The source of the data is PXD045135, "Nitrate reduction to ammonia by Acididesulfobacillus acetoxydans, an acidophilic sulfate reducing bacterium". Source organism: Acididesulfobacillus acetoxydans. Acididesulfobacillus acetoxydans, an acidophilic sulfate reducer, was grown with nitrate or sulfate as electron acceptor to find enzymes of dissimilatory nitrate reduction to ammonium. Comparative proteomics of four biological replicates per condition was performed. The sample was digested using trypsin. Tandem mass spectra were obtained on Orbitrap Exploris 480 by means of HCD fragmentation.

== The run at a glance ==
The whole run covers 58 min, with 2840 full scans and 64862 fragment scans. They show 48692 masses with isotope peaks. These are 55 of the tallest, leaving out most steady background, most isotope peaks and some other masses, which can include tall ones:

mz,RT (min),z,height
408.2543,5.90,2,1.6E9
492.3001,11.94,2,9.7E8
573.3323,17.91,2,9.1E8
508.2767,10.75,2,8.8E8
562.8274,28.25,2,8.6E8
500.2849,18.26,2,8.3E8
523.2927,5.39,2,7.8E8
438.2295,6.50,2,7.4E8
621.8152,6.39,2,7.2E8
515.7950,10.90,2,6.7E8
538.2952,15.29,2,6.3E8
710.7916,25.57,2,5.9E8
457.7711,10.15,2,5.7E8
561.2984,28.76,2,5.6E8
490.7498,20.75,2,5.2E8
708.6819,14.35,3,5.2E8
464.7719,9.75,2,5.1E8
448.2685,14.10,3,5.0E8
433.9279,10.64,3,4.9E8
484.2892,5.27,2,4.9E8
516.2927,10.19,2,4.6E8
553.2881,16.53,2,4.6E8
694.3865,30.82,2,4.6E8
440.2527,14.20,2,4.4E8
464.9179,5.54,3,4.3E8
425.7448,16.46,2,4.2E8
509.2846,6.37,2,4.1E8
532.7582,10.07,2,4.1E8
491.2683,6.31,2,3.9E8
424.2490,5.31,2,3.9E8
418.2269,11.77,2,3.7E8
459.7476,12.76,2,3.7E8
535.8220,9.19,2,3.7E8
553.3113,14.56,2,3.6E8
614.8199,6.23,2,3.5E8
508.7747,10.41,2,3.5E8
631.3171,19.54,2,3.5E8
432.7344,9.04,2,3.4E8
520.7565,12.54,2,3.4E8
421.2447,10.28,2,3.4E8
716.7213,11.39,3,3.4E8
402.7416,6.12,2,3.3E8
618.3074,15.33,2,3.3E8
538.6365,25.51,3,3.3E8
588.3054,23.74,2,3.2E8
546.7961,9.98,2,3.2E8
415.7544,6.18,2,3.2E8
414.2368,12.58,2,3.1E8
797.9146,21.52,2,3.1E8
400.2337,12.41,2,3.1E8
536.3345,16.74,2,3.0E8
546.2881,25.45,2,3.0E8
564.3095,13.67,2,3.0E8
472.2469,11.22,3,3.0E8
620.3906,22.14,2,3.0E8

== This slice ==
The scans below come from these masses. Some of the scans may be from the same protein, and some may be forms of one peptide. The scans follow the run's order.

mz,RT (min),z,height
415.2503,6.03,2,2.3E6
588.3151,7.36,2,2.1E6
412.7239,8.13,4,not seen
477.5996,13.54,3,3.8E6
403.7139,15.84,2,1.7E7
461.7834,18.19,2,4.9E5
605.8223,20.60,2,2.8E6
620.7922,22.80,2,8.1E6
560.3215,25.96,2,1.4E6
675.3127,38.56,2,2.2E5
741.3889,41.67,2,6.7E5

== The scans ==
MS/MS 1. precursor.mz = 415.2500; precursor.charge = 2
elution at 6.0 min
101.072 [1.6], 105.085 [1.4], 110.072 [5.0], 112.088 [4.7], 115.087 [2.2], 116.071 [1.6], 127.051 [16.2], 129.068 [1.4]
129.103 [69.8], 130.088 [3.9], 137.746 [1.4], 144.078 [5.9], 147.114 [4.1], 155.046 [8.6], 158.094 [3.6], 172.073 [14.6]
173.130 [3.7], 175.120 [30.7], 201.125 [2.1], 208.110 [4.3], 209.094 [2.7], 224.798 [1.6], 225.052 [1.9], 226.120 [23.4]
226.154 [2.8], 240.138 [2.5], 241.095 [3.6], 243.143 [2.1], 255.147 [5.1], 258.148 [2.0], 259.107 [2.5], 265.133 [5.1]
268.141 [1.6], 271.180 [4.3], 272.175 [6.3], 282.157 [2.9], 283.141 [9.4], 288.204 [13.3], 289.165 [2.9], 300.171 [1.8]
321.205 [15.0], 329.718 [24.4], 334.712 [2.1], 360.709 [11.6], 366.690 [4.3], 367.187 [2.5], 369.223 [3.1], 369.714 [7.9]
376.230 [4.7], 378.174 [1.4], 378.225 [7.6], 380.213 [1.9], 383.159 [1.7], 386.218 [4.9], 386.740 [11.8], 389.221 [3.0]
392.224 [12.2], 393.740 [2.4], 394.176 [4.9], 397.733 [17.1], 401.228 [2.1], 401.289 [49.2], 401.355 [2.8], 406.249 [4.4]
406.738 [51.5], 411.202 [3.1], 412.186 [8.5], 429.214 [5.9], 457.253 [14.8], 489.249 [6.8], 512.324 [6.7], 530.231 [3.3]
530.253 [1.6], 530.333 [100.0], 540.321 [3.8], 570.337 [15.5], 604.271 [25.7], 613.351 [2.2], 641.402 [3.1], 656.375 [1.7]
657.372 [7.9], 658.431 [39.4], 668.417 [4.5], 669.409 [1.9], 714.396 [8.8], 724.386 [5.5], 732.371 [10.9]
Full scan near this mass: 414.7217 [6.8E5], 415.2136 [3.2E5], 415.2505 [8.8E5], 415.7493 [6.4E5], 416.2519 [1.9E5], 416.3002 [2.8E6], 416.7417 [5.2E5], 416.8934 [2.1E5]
First choice: GNKEILR, 99%
Ions assigned: 175.120 [y1 +R] | 288.204 [y2 +L] | 401.289 [y3 +I] | 530.333 [y4 +E] | 658.431 [y5 +K] | 329.718 [y5++] | 386.740 [y6++ +N] | 172.073 [b2 +GN] | 300.171 [b3 +K] | 429.214 [b4 +E] | 158.094 [y1-NH3] | 271.180 [y2-NH3] | 512.324 [y4-H2O] | 641.402 [y5-NH3] | 321.205 [y5-NH3++] | 378.225 [y6-NH3++] | 155.046 [b2-NH3] | 282.157 [b3-H2O] | 283.141 [b3-NH3] | 411.202 [b4-H2O] | 412.186 [b4-NH3] | 144.078 [a2] | 272.175 [a3] | 406.249 [parent-H2O++] | 406.738 [parent-NH3++] | 258.148 [internal KE] | 112.088 [Imm-R-NH3]
Probably co-isolated: NGSLANPR (2+), giving 259.107 [b3] | 386.218 [y3] | 457.253 [y4] | 570.337 [y5] | 657.372 [y6] | 714.396 [y7]

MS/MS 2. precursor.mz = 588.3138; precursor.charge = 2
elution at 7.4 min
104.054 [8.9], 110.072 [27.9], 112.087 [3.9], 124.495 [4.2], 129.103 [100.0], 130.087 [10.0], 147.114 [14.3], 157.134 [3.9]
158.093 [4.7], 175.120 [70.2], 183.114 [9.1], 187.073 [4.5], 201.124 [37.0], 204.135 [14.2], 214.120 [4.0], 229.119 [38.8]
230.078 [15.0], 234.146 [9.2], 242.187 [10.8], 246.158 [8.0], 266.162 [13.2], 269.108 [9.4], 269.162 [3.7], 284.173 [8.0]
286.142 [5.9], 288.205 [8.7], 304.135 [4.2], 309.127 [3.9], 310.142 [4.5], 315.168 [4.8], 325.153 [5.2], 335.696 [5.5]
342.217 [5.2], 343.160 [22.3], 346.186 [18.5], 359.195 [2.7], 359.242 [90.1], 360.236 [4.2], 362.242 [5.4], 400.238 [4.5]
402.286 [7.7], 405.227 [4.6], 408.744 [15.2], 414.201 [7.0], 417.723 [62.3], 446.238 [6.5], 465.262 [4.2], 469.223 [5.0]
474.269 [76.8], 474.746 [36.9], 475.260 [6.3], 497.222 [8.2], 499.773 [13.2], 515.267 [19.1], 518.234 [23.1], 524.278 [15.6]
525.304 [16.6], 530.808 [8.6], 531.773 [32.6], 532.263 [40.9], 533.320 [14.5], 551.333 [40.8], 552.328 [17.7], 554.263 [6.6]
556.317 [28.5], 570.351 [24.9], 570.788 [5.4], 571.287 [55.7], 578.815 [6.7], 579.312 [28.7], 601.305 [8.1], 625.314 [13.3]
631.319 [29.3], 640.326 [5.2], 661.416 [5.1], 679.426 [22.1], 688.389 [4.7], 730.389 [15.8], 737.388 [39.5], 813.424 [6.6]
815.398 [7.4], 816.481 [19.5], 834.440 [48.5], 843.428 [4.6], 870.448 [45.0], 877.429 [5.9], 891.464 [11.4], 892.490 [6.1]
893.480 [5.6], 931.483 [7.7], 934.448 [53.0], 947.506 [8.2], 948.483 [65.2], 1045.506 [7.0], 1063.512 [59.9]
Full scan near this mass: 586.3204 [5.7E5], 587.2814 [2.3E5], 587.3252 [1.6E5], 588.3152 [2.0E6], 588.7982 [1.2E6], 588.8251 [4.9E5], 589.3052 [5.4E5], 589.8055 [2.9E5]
First choice: LKGM(ox)VLGDNGR, 90%
Ions assigned: 175.120 [y1 +R] | 346.186 [y3 +NG] | 518.234 [y5 +GD] | 631.319 [y6 +L] | 730.389 [y7 +V] | 877.429 [y8 +M(ox)] | 934.448 [y9 +G] | 531.773 [y10++ +K] | 242.187 [b2 +LK] | 158.093 [y1-NH3] | 870.448 [y9-CH4SO] | 1045.506 [y10-NH3] | 499.773 [y10-CH4SO++] | 813.424 [b8-NH3] | 556.317 [parent-CH4SO++] | 579.312 [parent-H2O++] | 104.054 [Imm-M] | 112.087 [Imm-R-NH3]
Probably co-isolated: DLMHKPGLHK (2+), giving 147.114 [y1] | 229.119 [b2] | 284.173 [y2] | 497.222 [b4] | 551.333 [y5] | 625.314 [b5] | 679.426 [y6]

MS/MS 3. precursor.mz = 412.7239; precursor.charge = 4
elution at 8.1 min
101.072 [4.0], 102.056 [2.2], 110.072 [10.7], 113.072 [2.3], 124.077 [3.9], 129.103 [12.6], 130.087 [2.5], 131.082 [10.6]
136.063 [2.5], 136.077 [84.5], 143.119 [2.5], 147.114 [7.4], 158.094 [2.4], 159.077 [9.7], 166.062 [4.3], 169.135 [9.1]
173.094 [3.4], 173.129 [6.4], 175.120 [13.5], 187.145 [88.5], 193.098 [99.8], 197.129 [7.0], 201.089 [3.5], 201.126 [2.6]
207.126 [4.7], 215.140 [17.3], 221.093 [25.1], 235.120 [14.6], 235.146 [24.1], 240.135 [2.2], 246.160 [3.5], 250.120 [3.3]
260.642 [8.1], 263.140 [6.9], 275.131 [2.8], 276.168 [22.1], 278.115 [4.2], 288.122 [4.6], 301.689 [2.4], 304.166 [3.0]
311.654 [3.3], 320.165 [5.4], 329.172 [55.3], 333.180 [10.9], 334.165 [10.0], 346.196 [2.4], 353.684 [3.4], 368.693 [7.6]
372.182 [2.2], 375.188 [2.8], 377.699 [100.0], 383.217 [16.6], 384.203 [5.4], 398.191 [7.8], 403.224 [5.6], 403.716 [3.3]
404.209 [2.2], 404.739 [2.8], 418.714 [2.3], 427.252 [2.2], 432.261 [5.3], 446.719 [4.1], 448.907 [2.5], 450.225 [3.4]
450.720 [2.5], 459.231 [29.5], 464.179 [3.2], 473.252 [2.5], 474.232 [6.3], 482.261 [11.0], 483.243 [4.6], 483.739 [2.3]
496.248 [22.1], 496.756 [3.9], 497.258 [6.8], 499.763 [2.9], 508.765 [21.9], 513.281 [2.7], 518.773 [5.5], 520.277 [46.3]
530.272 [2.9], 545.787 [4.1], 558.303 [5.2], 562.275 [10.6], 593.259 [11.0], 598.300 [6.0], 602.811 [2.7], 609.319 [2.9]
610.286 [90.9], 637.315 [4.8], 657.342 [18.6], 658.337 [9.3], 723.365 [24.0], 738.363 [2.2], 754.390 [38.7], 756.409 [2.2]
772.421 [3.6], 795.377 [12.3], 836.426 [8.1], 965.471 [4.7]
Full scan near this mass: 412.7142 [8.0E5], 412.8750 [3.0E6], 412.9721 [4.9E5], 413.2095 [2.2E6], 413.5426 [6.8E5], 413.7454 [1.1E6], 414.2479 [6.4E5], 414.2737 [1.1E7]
First choice: GTVDREHPVVNS(-h2o)VTR, 40%
Ions assigned: 175.120 [y1 +R] | 276.168 [y2 +T] | 558.303 [y5 +NS(-h2o)V] | 427.252 [y8++ +PVV] | 159.077 [b2 +GT] | 795.377 [b7] | 398.191 [b7++] | 446.719 [b8++ +P] | 496.248 [b9++ +V] | 545.787 [b10++ +V] | 602.811 [b11++ +N] | 637.315 [b12++ +S(-h2o)] | 158.094 [y1-NH3] | 240.135 [b3-H2O] | 131.082 [a2] | 102.056 [Imm-E] | 110.072 [Imm-H]

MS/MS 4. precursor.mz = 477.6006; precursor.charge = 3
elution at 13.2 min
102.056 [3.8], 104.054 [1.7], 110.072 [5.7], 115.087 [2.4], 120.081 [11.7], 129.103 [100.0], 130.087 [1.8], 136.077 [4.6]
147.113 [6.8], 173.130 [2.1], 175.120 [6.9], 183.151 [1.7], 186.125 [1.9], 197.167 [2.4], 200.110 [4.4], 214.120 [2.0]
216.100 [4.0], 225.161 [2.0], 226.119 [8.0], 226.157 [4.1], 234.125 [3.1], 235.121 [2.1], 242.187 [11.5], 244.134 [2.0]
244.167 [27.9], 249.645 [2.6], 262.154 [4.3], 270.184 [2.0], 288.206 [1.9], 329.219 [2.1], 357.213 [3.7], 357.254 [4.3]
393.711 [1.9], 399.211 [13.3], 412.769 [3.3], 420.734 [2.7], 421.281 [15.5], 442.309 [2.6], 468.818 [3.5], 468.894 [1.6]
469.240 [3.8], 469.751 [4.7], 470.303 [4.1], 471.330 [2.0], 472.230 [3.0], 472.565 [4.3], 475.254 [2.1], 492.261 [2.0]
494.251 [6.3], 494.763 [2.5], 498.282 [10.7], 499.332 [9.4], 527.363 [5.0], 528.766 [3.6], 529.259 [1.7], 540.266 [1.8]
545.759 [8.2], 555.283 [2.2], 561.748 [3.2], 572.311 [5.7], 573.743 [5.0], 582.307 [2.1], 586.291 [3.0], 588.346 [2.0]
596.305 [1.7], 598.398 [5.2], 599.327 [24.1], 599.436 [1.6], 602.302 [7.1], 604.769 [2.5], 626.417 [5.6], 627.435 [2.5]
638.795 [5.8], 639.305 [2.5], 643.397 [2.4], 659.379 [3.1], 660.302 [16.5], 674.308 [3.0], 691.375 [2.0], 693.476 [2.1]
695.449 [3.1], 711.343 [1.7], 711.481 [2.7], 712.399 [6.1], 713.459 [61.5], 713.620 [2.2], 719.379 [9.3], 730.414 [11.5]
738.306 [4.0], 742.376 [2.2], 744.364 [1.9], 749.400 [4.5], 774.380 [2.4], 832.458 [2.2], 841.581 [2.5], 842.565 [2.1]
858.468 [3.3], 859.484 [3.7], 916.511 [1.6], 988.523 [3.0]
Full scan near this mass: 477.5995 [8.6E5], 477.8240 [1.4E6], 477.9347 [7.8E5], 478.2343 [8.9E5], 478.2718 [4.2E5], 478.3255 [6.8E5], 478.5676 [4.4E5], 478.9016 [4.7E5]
First choice: KTNVEFITVHSR, 99%
Ions assigned: 175.120 [y1 +R] | 262.154 [y2 +S] | 399.211 [y3 +H] | 200.110 [y3++] | 498.282 [y4 +V] | 249.645 [y4++] | 599.327 [y5 +T] | 712.399 [y6 +I] | 859.484 [y7 +F] | 988.523 [y8 +E] | 494.763 [y8++] | 572.311 [b5] | 719.379 [b6 +F] | 832.458 [b7 +I] | 582.307 [y5-NH3] | 555.283 [b5-NH3] | 102.056 [Imm-E] | 110.072 [Imm-H] | 120.081 [Imm-F]
Probably co-isolated: LKSVGILPK (2+), giving 147.113 [y1] | 242.187 [b2] | 244.167 [y2] | 329.219 [b3] | 357.254 [y3] | 598.398 [b6] | 711.481 [b7] | 713.459 [y7]

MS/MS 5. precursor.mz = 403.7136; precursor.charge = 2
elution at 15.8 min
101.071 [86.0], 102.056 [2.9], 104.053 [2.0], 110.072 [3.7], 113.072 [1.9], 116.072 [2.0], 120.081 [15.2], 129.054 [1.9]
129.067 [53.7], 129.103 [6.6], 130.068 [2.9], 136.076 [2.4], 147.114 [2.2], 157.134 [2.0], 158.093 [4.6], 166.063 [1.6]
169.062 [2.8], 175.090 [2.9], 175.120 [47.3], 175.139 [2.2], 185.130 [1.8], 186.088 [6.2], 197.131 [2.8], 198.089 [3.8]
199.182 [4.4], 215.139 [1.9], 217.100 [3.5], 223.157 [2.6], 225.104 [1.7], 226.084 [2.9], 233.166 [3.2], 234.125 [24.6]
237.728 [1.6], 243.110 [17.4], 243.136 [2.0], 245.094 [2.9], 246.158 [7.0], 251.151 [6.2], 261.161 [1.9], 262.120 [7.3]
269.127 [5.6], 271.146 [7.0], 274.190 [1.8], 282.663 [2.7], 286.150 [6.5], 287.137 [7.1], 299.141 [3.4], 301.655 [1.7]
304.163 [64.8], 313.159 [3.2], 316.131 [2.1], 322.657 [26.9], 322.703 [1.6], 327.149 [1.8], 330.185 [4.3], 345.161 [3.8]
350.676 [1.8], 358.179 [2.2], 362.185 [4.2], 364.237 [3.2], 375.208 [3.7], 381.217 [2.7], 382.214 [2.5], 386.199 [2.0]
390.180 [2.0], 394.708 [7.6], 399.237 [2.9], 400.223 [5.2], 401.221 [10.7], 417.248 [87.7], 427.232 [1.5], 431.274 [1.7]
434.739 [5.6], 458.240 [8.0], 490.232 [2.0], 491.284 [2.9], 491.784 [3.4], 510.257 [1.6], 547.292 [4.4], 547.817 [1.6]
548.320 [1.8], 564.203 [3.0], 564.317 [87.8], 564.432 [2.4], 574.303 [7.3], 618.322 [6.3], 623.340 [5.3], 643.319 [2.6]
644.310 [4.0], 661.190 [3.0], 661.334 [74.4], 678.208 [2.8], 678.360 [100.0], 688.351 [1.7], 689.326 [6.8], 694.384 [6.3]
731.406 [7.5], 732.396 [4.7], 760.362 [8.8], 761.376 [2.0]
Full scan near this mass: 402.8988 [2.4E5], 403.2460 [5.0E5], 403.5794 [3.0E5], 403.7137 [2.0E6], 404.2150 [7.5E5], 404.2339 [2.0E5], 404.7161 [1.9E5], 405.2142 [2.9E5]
First choice: GANFLER, 99%
Ions assigned: 175.120 [y1 +R] | 304.163 [y2 +E] | 417.248 [y3 +L] | 564.317 [y4 +F] | 282.663 [y4++] | 678.360 [y5 +N] | 129.067 [b2 +GA] | 243.110 [b3 +N] | 390.180 [b4 +F] | 158.093 [y1-NH3] | 286.150 [y2-H2O] | 287.137 [y2-NH3] | 399.237 [y3-H2O] | 400.223 [y3-NH3] | 547.292 [y4-NH3] | 661.334 [y5-NH3] | 226.084 [b3-NH3] | 101.071 [a2] | 362.185 [a4] | 394.708 [parent-H2O++] | 186.088 [internal AN] | 215.139 [internal LE-CO] | 233.166 [internal FL-CO] | 234.125 [internal NF-CO] | 243.136 [internal LE] | 261.161 [internal FL] | 262.120 [internal NF] | 102.056 [Imm-E] | 120.081 [Imm-F]

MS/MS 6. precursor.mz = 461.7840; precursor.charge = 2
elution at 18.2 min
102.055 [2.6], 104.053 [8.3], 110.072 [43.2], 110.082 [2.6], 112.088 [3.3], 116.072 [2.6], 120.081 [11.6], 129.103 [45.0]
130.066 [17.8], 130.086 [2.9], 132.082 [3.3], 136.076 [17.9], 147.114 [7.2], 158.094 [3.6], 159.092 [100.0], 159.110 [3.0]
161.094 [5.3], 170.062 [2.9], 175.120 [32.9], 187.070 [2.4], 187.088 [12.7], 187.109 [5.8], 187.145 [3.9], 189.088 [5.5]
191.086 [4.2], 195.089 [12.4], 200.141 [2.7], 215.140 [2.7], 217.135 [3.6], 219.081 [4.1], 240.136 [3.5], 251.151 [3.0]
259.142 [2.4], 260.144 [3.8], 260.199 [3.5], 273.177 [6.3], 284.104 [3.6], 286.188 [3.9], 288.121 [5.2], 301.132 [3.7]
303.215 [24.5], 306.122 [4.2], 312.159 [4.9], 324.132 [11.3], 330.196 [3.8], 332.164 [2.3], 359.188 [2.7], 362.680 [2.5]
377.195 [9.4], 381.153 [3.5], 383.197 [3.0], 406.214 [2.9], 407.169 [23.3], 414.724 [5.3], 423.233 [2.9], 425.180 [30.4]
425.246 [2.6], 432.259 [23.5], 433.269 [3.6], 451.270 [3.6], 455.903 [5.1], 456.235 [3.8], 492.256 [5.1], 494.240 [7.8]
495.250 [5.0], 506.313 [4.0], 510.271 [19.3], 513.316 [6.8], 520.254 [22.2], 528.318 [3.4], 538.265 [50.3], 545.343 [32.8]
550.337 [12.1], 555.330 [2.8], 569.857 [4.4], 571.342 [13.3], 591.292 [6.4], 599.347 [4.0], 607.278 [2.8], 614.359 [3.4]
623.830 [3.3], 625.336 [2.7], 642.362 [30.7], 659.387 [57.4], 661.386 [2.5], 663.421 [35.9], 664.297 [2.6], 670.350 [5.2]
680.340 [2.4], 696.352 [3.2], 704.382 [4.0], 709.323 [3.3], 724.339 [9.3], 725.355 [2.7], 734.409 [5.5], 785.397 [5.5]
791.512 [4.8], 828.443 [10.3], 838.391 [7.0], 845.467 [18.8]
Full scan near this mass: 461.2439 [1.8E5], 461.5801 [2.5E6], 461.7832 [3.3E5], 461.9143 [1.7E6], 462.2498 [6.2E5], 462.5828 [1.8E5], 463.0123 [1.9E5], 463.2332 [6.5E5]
First choice: MKLVYIR, 90%
Ions assigned: 175.120 [y1 +R] | 451.270 [y3 +YI] | 550.337 [y4 +V] | 663.421 [y5 +L] | 791.512 [y6 +K] | 260.144 [b2 +MK] | 158.094 [y1-NH3] | 104.053 [Imm-M] | 112.088 [Imm-R-NH3] | 136.076 [Imm-Y]
Probably co-isolated: HGETLWNLEKR (3+), giving 195.089 [b2] | 303.215 [y2] | 324.132 [b3] | 425.180 [b4] | 432.259 [y3] | 538.265 [b5] | 545.343 [y4] | 659.387 [y5] | 838.391 [b7] | 845.467 [y6]

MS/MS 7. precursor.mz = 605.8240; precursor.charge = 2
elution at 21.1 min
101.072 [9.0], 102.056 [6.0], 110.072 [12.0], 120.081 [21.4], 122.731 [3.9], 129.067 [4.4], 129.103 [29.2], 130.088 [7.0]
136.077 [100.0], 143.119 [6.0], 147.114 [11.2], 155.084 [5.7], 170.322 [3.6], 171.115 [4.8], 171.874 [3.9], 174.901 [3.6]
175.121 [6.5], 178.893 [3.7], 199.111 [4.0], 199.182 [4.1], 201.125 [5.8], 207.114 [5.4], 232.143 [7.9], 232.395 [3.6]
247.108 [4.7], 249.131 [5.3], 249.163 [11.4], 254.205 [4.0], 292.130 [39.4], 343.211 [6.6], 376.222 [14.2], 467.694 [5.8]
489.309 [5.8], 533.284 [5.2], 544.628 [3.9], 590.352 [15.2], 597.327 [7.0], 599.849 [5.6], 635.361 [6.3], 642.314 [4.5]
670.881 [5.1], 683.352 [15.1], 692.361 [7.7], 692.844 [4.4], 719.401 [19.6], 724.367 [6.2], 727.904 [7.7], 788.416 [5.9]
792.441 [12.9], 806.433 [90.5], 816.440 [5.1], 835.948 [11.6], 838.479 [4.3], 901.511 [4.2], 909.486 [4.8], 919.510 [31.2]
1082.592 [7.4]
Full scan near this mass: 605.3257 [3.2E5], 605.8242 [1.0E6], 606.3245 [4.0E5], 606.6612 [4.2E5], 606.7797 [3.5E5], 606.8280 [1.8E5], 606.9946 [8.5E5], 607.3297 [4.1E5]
First choice: GAYLSETLSAAK, 99%
Ions assigned: 147.114 [y1 +K] | 376.222 [y4 +SAA] | 489.309 [y5 +L] | 590.352 [y6 +T] | 719.401 [y7 +E] | 806.433 [y8 +S] | 919.510 [y9 +L] | 1082.592 [y10 +Y] | 129.067 [b2 +GA] | 292.130 [b3 +Y] | 129.103 [y1-H2O] | 130.088 [y1-NH3] | 201.125 [y2-NH3] | 788.416 [y8-H2O] | 901.511 [y9-H2O] | 533.284 [y10-NH3++] | 101.072 [a2] | 102.056 [Imm-E] | 136.077 [Imm-Y]

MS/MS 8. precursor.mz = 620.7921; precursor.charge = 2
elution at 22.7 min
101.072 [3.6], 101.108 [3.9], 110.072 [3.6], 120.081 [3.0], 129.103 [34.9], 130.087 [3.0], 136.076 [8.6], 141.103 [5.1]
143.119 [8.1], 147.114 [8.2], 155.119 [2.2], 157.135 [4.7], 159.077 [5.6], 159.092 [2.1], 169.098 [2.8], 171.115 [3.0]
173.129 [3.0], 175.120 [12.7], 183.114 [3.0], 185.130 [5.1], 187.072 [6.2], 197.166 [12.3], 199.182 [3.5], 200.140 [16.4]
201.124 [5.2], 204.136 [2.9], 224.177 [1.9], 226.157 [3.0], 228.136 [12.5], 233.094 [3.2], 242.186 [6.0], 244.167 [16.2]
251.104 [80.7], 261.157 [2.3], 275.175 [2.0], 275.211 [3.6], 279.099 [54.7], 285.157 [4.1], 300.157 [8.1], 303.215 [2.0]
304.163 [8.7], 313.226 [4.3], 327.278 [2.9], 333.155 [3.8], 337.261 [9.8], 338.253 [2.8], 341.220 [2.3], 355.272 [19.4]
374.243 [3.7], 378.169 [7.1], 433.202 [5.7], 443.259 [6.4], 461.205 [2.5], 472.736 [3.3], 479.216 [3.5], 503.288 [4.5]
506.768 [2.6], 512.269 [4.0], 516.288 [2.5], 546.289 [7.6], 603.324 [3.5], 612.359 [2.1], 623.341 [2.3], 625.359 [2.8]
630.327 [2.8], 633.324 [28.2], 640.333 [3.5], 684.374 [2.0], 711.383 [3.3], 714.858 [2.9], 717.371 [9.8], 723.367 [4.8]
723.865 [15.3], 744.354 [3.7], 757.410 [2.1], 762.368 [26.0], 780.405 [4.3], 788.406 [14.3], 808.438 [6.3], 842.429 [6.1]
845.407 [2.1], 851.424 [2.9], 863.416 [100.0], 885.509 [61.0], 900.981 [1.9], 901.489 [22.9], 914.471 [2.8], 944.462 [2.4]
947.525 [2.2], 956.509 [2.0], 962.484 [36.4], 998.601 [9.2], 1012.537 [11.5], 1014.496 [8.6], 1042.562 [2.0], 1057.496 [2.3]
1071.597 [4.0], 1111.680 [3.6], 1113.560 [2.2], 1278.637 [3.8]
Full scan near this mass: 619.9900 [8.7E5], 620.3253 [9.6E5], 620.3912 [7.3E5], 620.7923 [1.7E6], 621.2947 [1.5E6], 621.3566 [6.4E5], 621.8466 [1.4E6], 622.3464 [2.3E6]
First choice: DYVTESLEER, 99%
Ions assigned: 175.120 [y1 +R] | 304.163 [y2 +E] | 433.202 [y3 +E] | 546.289 [y4 +L] | 633.324 [y5 +S] | 762.368 [y6 +E] | 863.416 [y7 +T] | 962.484 [y8 +V] | 279.099 [b2 +DY] | 378.169 [b3 +V] | 479.216 [b4 +T] | 744.354 [y6-H2O] | 845.407 [y7-H2O] | 472.736 [y8-H2O++] | 461.205 [b4-H2O] | 251.104 [a2] | 173.129 [internal VT-CO] | 183.114 [internal VT-H2O] | 201.124 [internal VT] | 136.076 [Imm-Y]
Probably co-isolated: KLIPATLELGGK (2+), giving 147.114 [y1] | 204.136 [y2] | 242.186 [b2] | 261.157 [y3] | 355.272 [b3] | 374.243 [y4] | 503.288 [y5] | 885.509 [y9] | 1111.680 [y11]

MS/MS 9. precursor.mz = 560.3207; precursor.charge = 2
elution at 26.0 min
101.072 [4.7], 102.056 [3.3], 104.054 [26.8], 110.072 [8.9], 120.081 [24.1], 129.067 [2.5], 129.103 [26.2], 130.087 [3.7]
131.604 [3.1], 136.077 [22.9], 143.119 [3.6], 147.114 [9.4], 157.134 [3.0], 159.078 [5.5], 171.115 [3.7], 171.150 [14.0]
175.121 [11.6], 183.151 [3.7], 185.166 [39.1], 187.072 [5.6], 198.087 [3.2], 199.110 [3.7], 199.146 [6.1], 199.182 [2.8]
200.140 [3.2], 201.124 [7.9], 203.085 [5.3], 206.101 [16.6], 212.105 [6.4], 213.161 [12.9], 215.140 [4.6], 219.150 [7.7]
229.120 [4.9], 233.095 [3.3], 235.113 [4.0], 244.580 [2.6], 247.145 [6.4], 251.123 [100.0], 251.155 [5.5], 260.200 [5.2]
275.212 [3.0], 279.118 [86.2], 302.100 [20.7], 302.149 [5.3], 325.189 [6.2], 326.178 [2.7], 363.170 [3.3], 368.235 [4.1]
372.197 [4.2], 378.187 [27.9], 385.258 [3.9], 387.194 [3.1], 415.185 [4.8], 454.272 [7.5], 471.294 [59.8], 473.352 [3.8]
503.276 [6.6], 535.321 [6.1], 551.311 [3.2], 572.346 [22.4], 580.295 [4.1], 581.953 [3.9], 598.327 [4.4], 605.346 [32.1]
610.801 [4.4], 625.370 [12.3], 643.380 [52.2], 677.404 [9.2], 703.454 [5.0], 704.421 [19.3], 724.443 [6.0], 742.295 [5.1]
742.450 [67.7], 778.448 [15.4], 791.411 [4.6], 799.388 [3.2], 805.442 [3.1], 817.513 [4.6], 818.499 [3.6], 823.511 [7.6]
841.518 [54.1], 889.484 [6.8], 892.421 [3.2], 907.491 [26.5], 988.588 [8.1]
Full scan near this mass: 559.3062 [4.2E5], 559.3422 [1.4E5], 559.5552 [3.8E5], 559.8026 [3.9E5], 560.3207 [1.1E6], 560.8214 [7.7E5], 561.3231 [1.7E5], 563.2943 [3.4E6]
First choice: MFVVATPNLK, 99%
Ions assigned: 147.114 [y1 +K] | 260.200 [y2 +L] | 471.294 [y4 +PN] | 572.346 [y5 +T] | 643.380 [y6 +A] | 742.450 [y7 +V] | 841.518 [y8 +V] | 988.588 [y9 +F] | 279.118 [b2 +MF] | 378.187 [b3 +V] | 129.103 [y1-H2O] | 130.087 [y1-NH3] | 454.272 [y4-NH3] | 625.370 [y6-H2O] | 724.443 [y7-H2O] | 823.511 [y8-H2O] | 251.123 [a2] | 551.311 [parent-H2O++] | 143.119 [internal VA-CO] | 171.115 [internal VA] | 171.150 [internal VV-CO] | 199.110 [internal TP] | 199.146 [internal VV] | 212.105 [internal PN] | 219.150 [internal FV-CO] | 247.145 [internal FV] | 325.189 [internal PNL] | 104.054 [Imm-M] | 120.081 [Imm-F]

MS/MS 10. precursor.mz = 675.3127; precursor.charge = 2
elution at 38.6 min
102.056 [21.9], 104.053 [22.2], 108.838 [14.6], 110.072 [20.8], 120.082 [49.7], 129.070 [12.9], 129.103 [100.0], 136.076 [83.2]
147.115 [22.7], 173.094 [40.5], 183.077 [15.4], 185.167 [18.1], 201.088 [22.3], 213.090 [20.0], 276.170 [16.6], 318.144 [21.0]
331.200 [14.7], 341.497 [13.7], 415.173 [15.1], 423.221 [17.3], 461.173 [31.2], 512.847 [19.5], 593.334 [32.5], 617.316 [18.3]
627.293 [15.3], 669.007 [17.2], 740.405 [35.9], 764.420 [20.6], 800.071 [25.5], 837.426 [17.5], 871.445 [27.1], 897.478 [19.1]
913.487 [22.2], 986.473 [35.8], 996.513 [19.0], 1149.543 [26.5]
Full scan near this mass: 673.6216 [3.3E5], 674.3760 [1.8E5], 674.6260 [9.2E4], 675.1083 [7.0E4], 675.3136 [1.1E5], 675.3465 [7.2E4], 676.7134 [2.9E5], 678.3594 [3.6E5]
First choice: EAYDMFGIEFK, 99%
Ions assigned: 147.115 [y1 +K] | 423.221 [y3 +EF] | 593.334 [y5 +GI] | 740.405 [y6 +F] | 871.445 [y7 +M] | 986.473 [y8 +D] | 1149.543 [y9 +Y] | 201.088 [b2 +EA] | 129.103 [y1-H2O] | 183.077 [b2-H2O] | 461.173 [b4-H2O] | 102.056 [a1] | 173.094 [a2] | 104.053 [Imm-M] | 120.082 [Imm-F] | 136.076 [Imm-Y]

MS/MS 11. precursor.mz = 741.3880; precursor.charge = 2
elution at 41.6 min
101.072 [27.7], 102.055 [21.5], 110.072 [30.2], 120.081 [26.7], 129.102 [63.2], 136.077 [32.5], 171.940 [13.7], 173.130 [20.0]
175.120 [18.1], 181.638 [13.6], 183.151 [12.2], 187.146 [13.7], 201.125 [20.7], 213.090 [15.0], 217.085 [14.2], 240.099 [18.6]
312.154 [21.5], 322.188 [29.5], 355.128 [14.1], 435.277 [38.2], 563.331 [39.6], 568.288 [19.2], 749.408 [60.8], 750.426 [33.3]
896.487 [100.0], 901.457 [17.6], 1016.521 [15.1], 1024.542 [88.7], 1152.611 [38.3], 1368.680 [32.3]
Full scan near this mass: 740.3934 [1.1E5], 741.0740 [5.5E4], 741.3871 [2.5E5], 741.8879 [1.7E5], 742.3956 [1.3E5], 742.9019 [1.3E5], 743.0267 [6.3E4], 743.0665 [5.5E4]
First choice: ISEQQFWQLFR, 99%
Ions assigned: 175.120 [y1 +R] | 322.188 [y2 +F] | 435.277 [y3 +L] | 563.331 [y4 +Q] | 749.408 [y5 +W] | 896.487 [y6 +F] | 1024.542 [y7 +Q] | 1152.611 [y8 +Q] | 1368.680 [y10 +SE] | 201.125 [b2 +IS] | 568.288 [y8-NH3++] | 312.154 [b3-H2O] | 173.130 [a2] | 217.085 [internal SE] | 101.072 [Imm-Q] | 102.055 [Imm-E] | 120.081 [Imm-F]

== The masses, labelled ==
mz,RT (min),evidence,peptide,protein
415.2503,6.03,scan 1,GNKEILR,NADH-quinone oxidoreductase (A0A8S0WHH3)
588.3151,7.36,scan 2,LKGM(ox)VLGDNGR,Uncharacterized protein (A0A8S0WXV8)
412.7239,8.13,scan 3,GTVDREHPVVNS(-h2o)VTR (only a guess),"NADH-quinone oxidoreductase (A0A8S0WHH3), if the peptide is right"
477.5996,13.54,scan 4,KTNVEFITVHSR,dapF
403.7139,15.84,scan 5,GANFLER,NADH-quinone oxidoreductase (A0A8S0WHH3)
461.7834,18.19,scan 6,MKLVYIR,Uncharacterized protein (A0A8S0WXV8)
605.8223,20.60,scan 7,GAYLSETLSAAK,NADH-quinone oxidoreductase (A0A8S0WHH3)
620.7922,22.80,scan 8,DYVTESLEER,NADH-quinone oxidoreductase (A0A8S0WHH3)
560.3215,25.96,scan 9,MFVVATPNLK,GIY-YIG nuclease superfamily (A0A8S0WGY0)
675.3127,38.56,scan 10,EAYDMFGIEFK,NADH-quinone oxidoreductase (A0A8S0WHH3)
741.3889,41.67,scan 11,ISEQQFWQLFR,Uncharacterized protein (A0A8S0WXV8)

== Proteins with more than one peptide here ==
- Scans 1, 5, 7, 8 and 10: 5 peptides of NADH-quinone oxidoreductase (DEACI_0889, A0A8S0WHH3). These scans cover residues 2-8, 35-46, 105-122 and 144-153 of its 163 residues. Scan 3 may belong here too.
- Scans 2, 6 and 11: 3 peptides of Uncharacterized protein (DEACI_1824, A0A8S0WXV8). These scans cover residues 1-7, 61-71 and 75-85 of its 104 residues.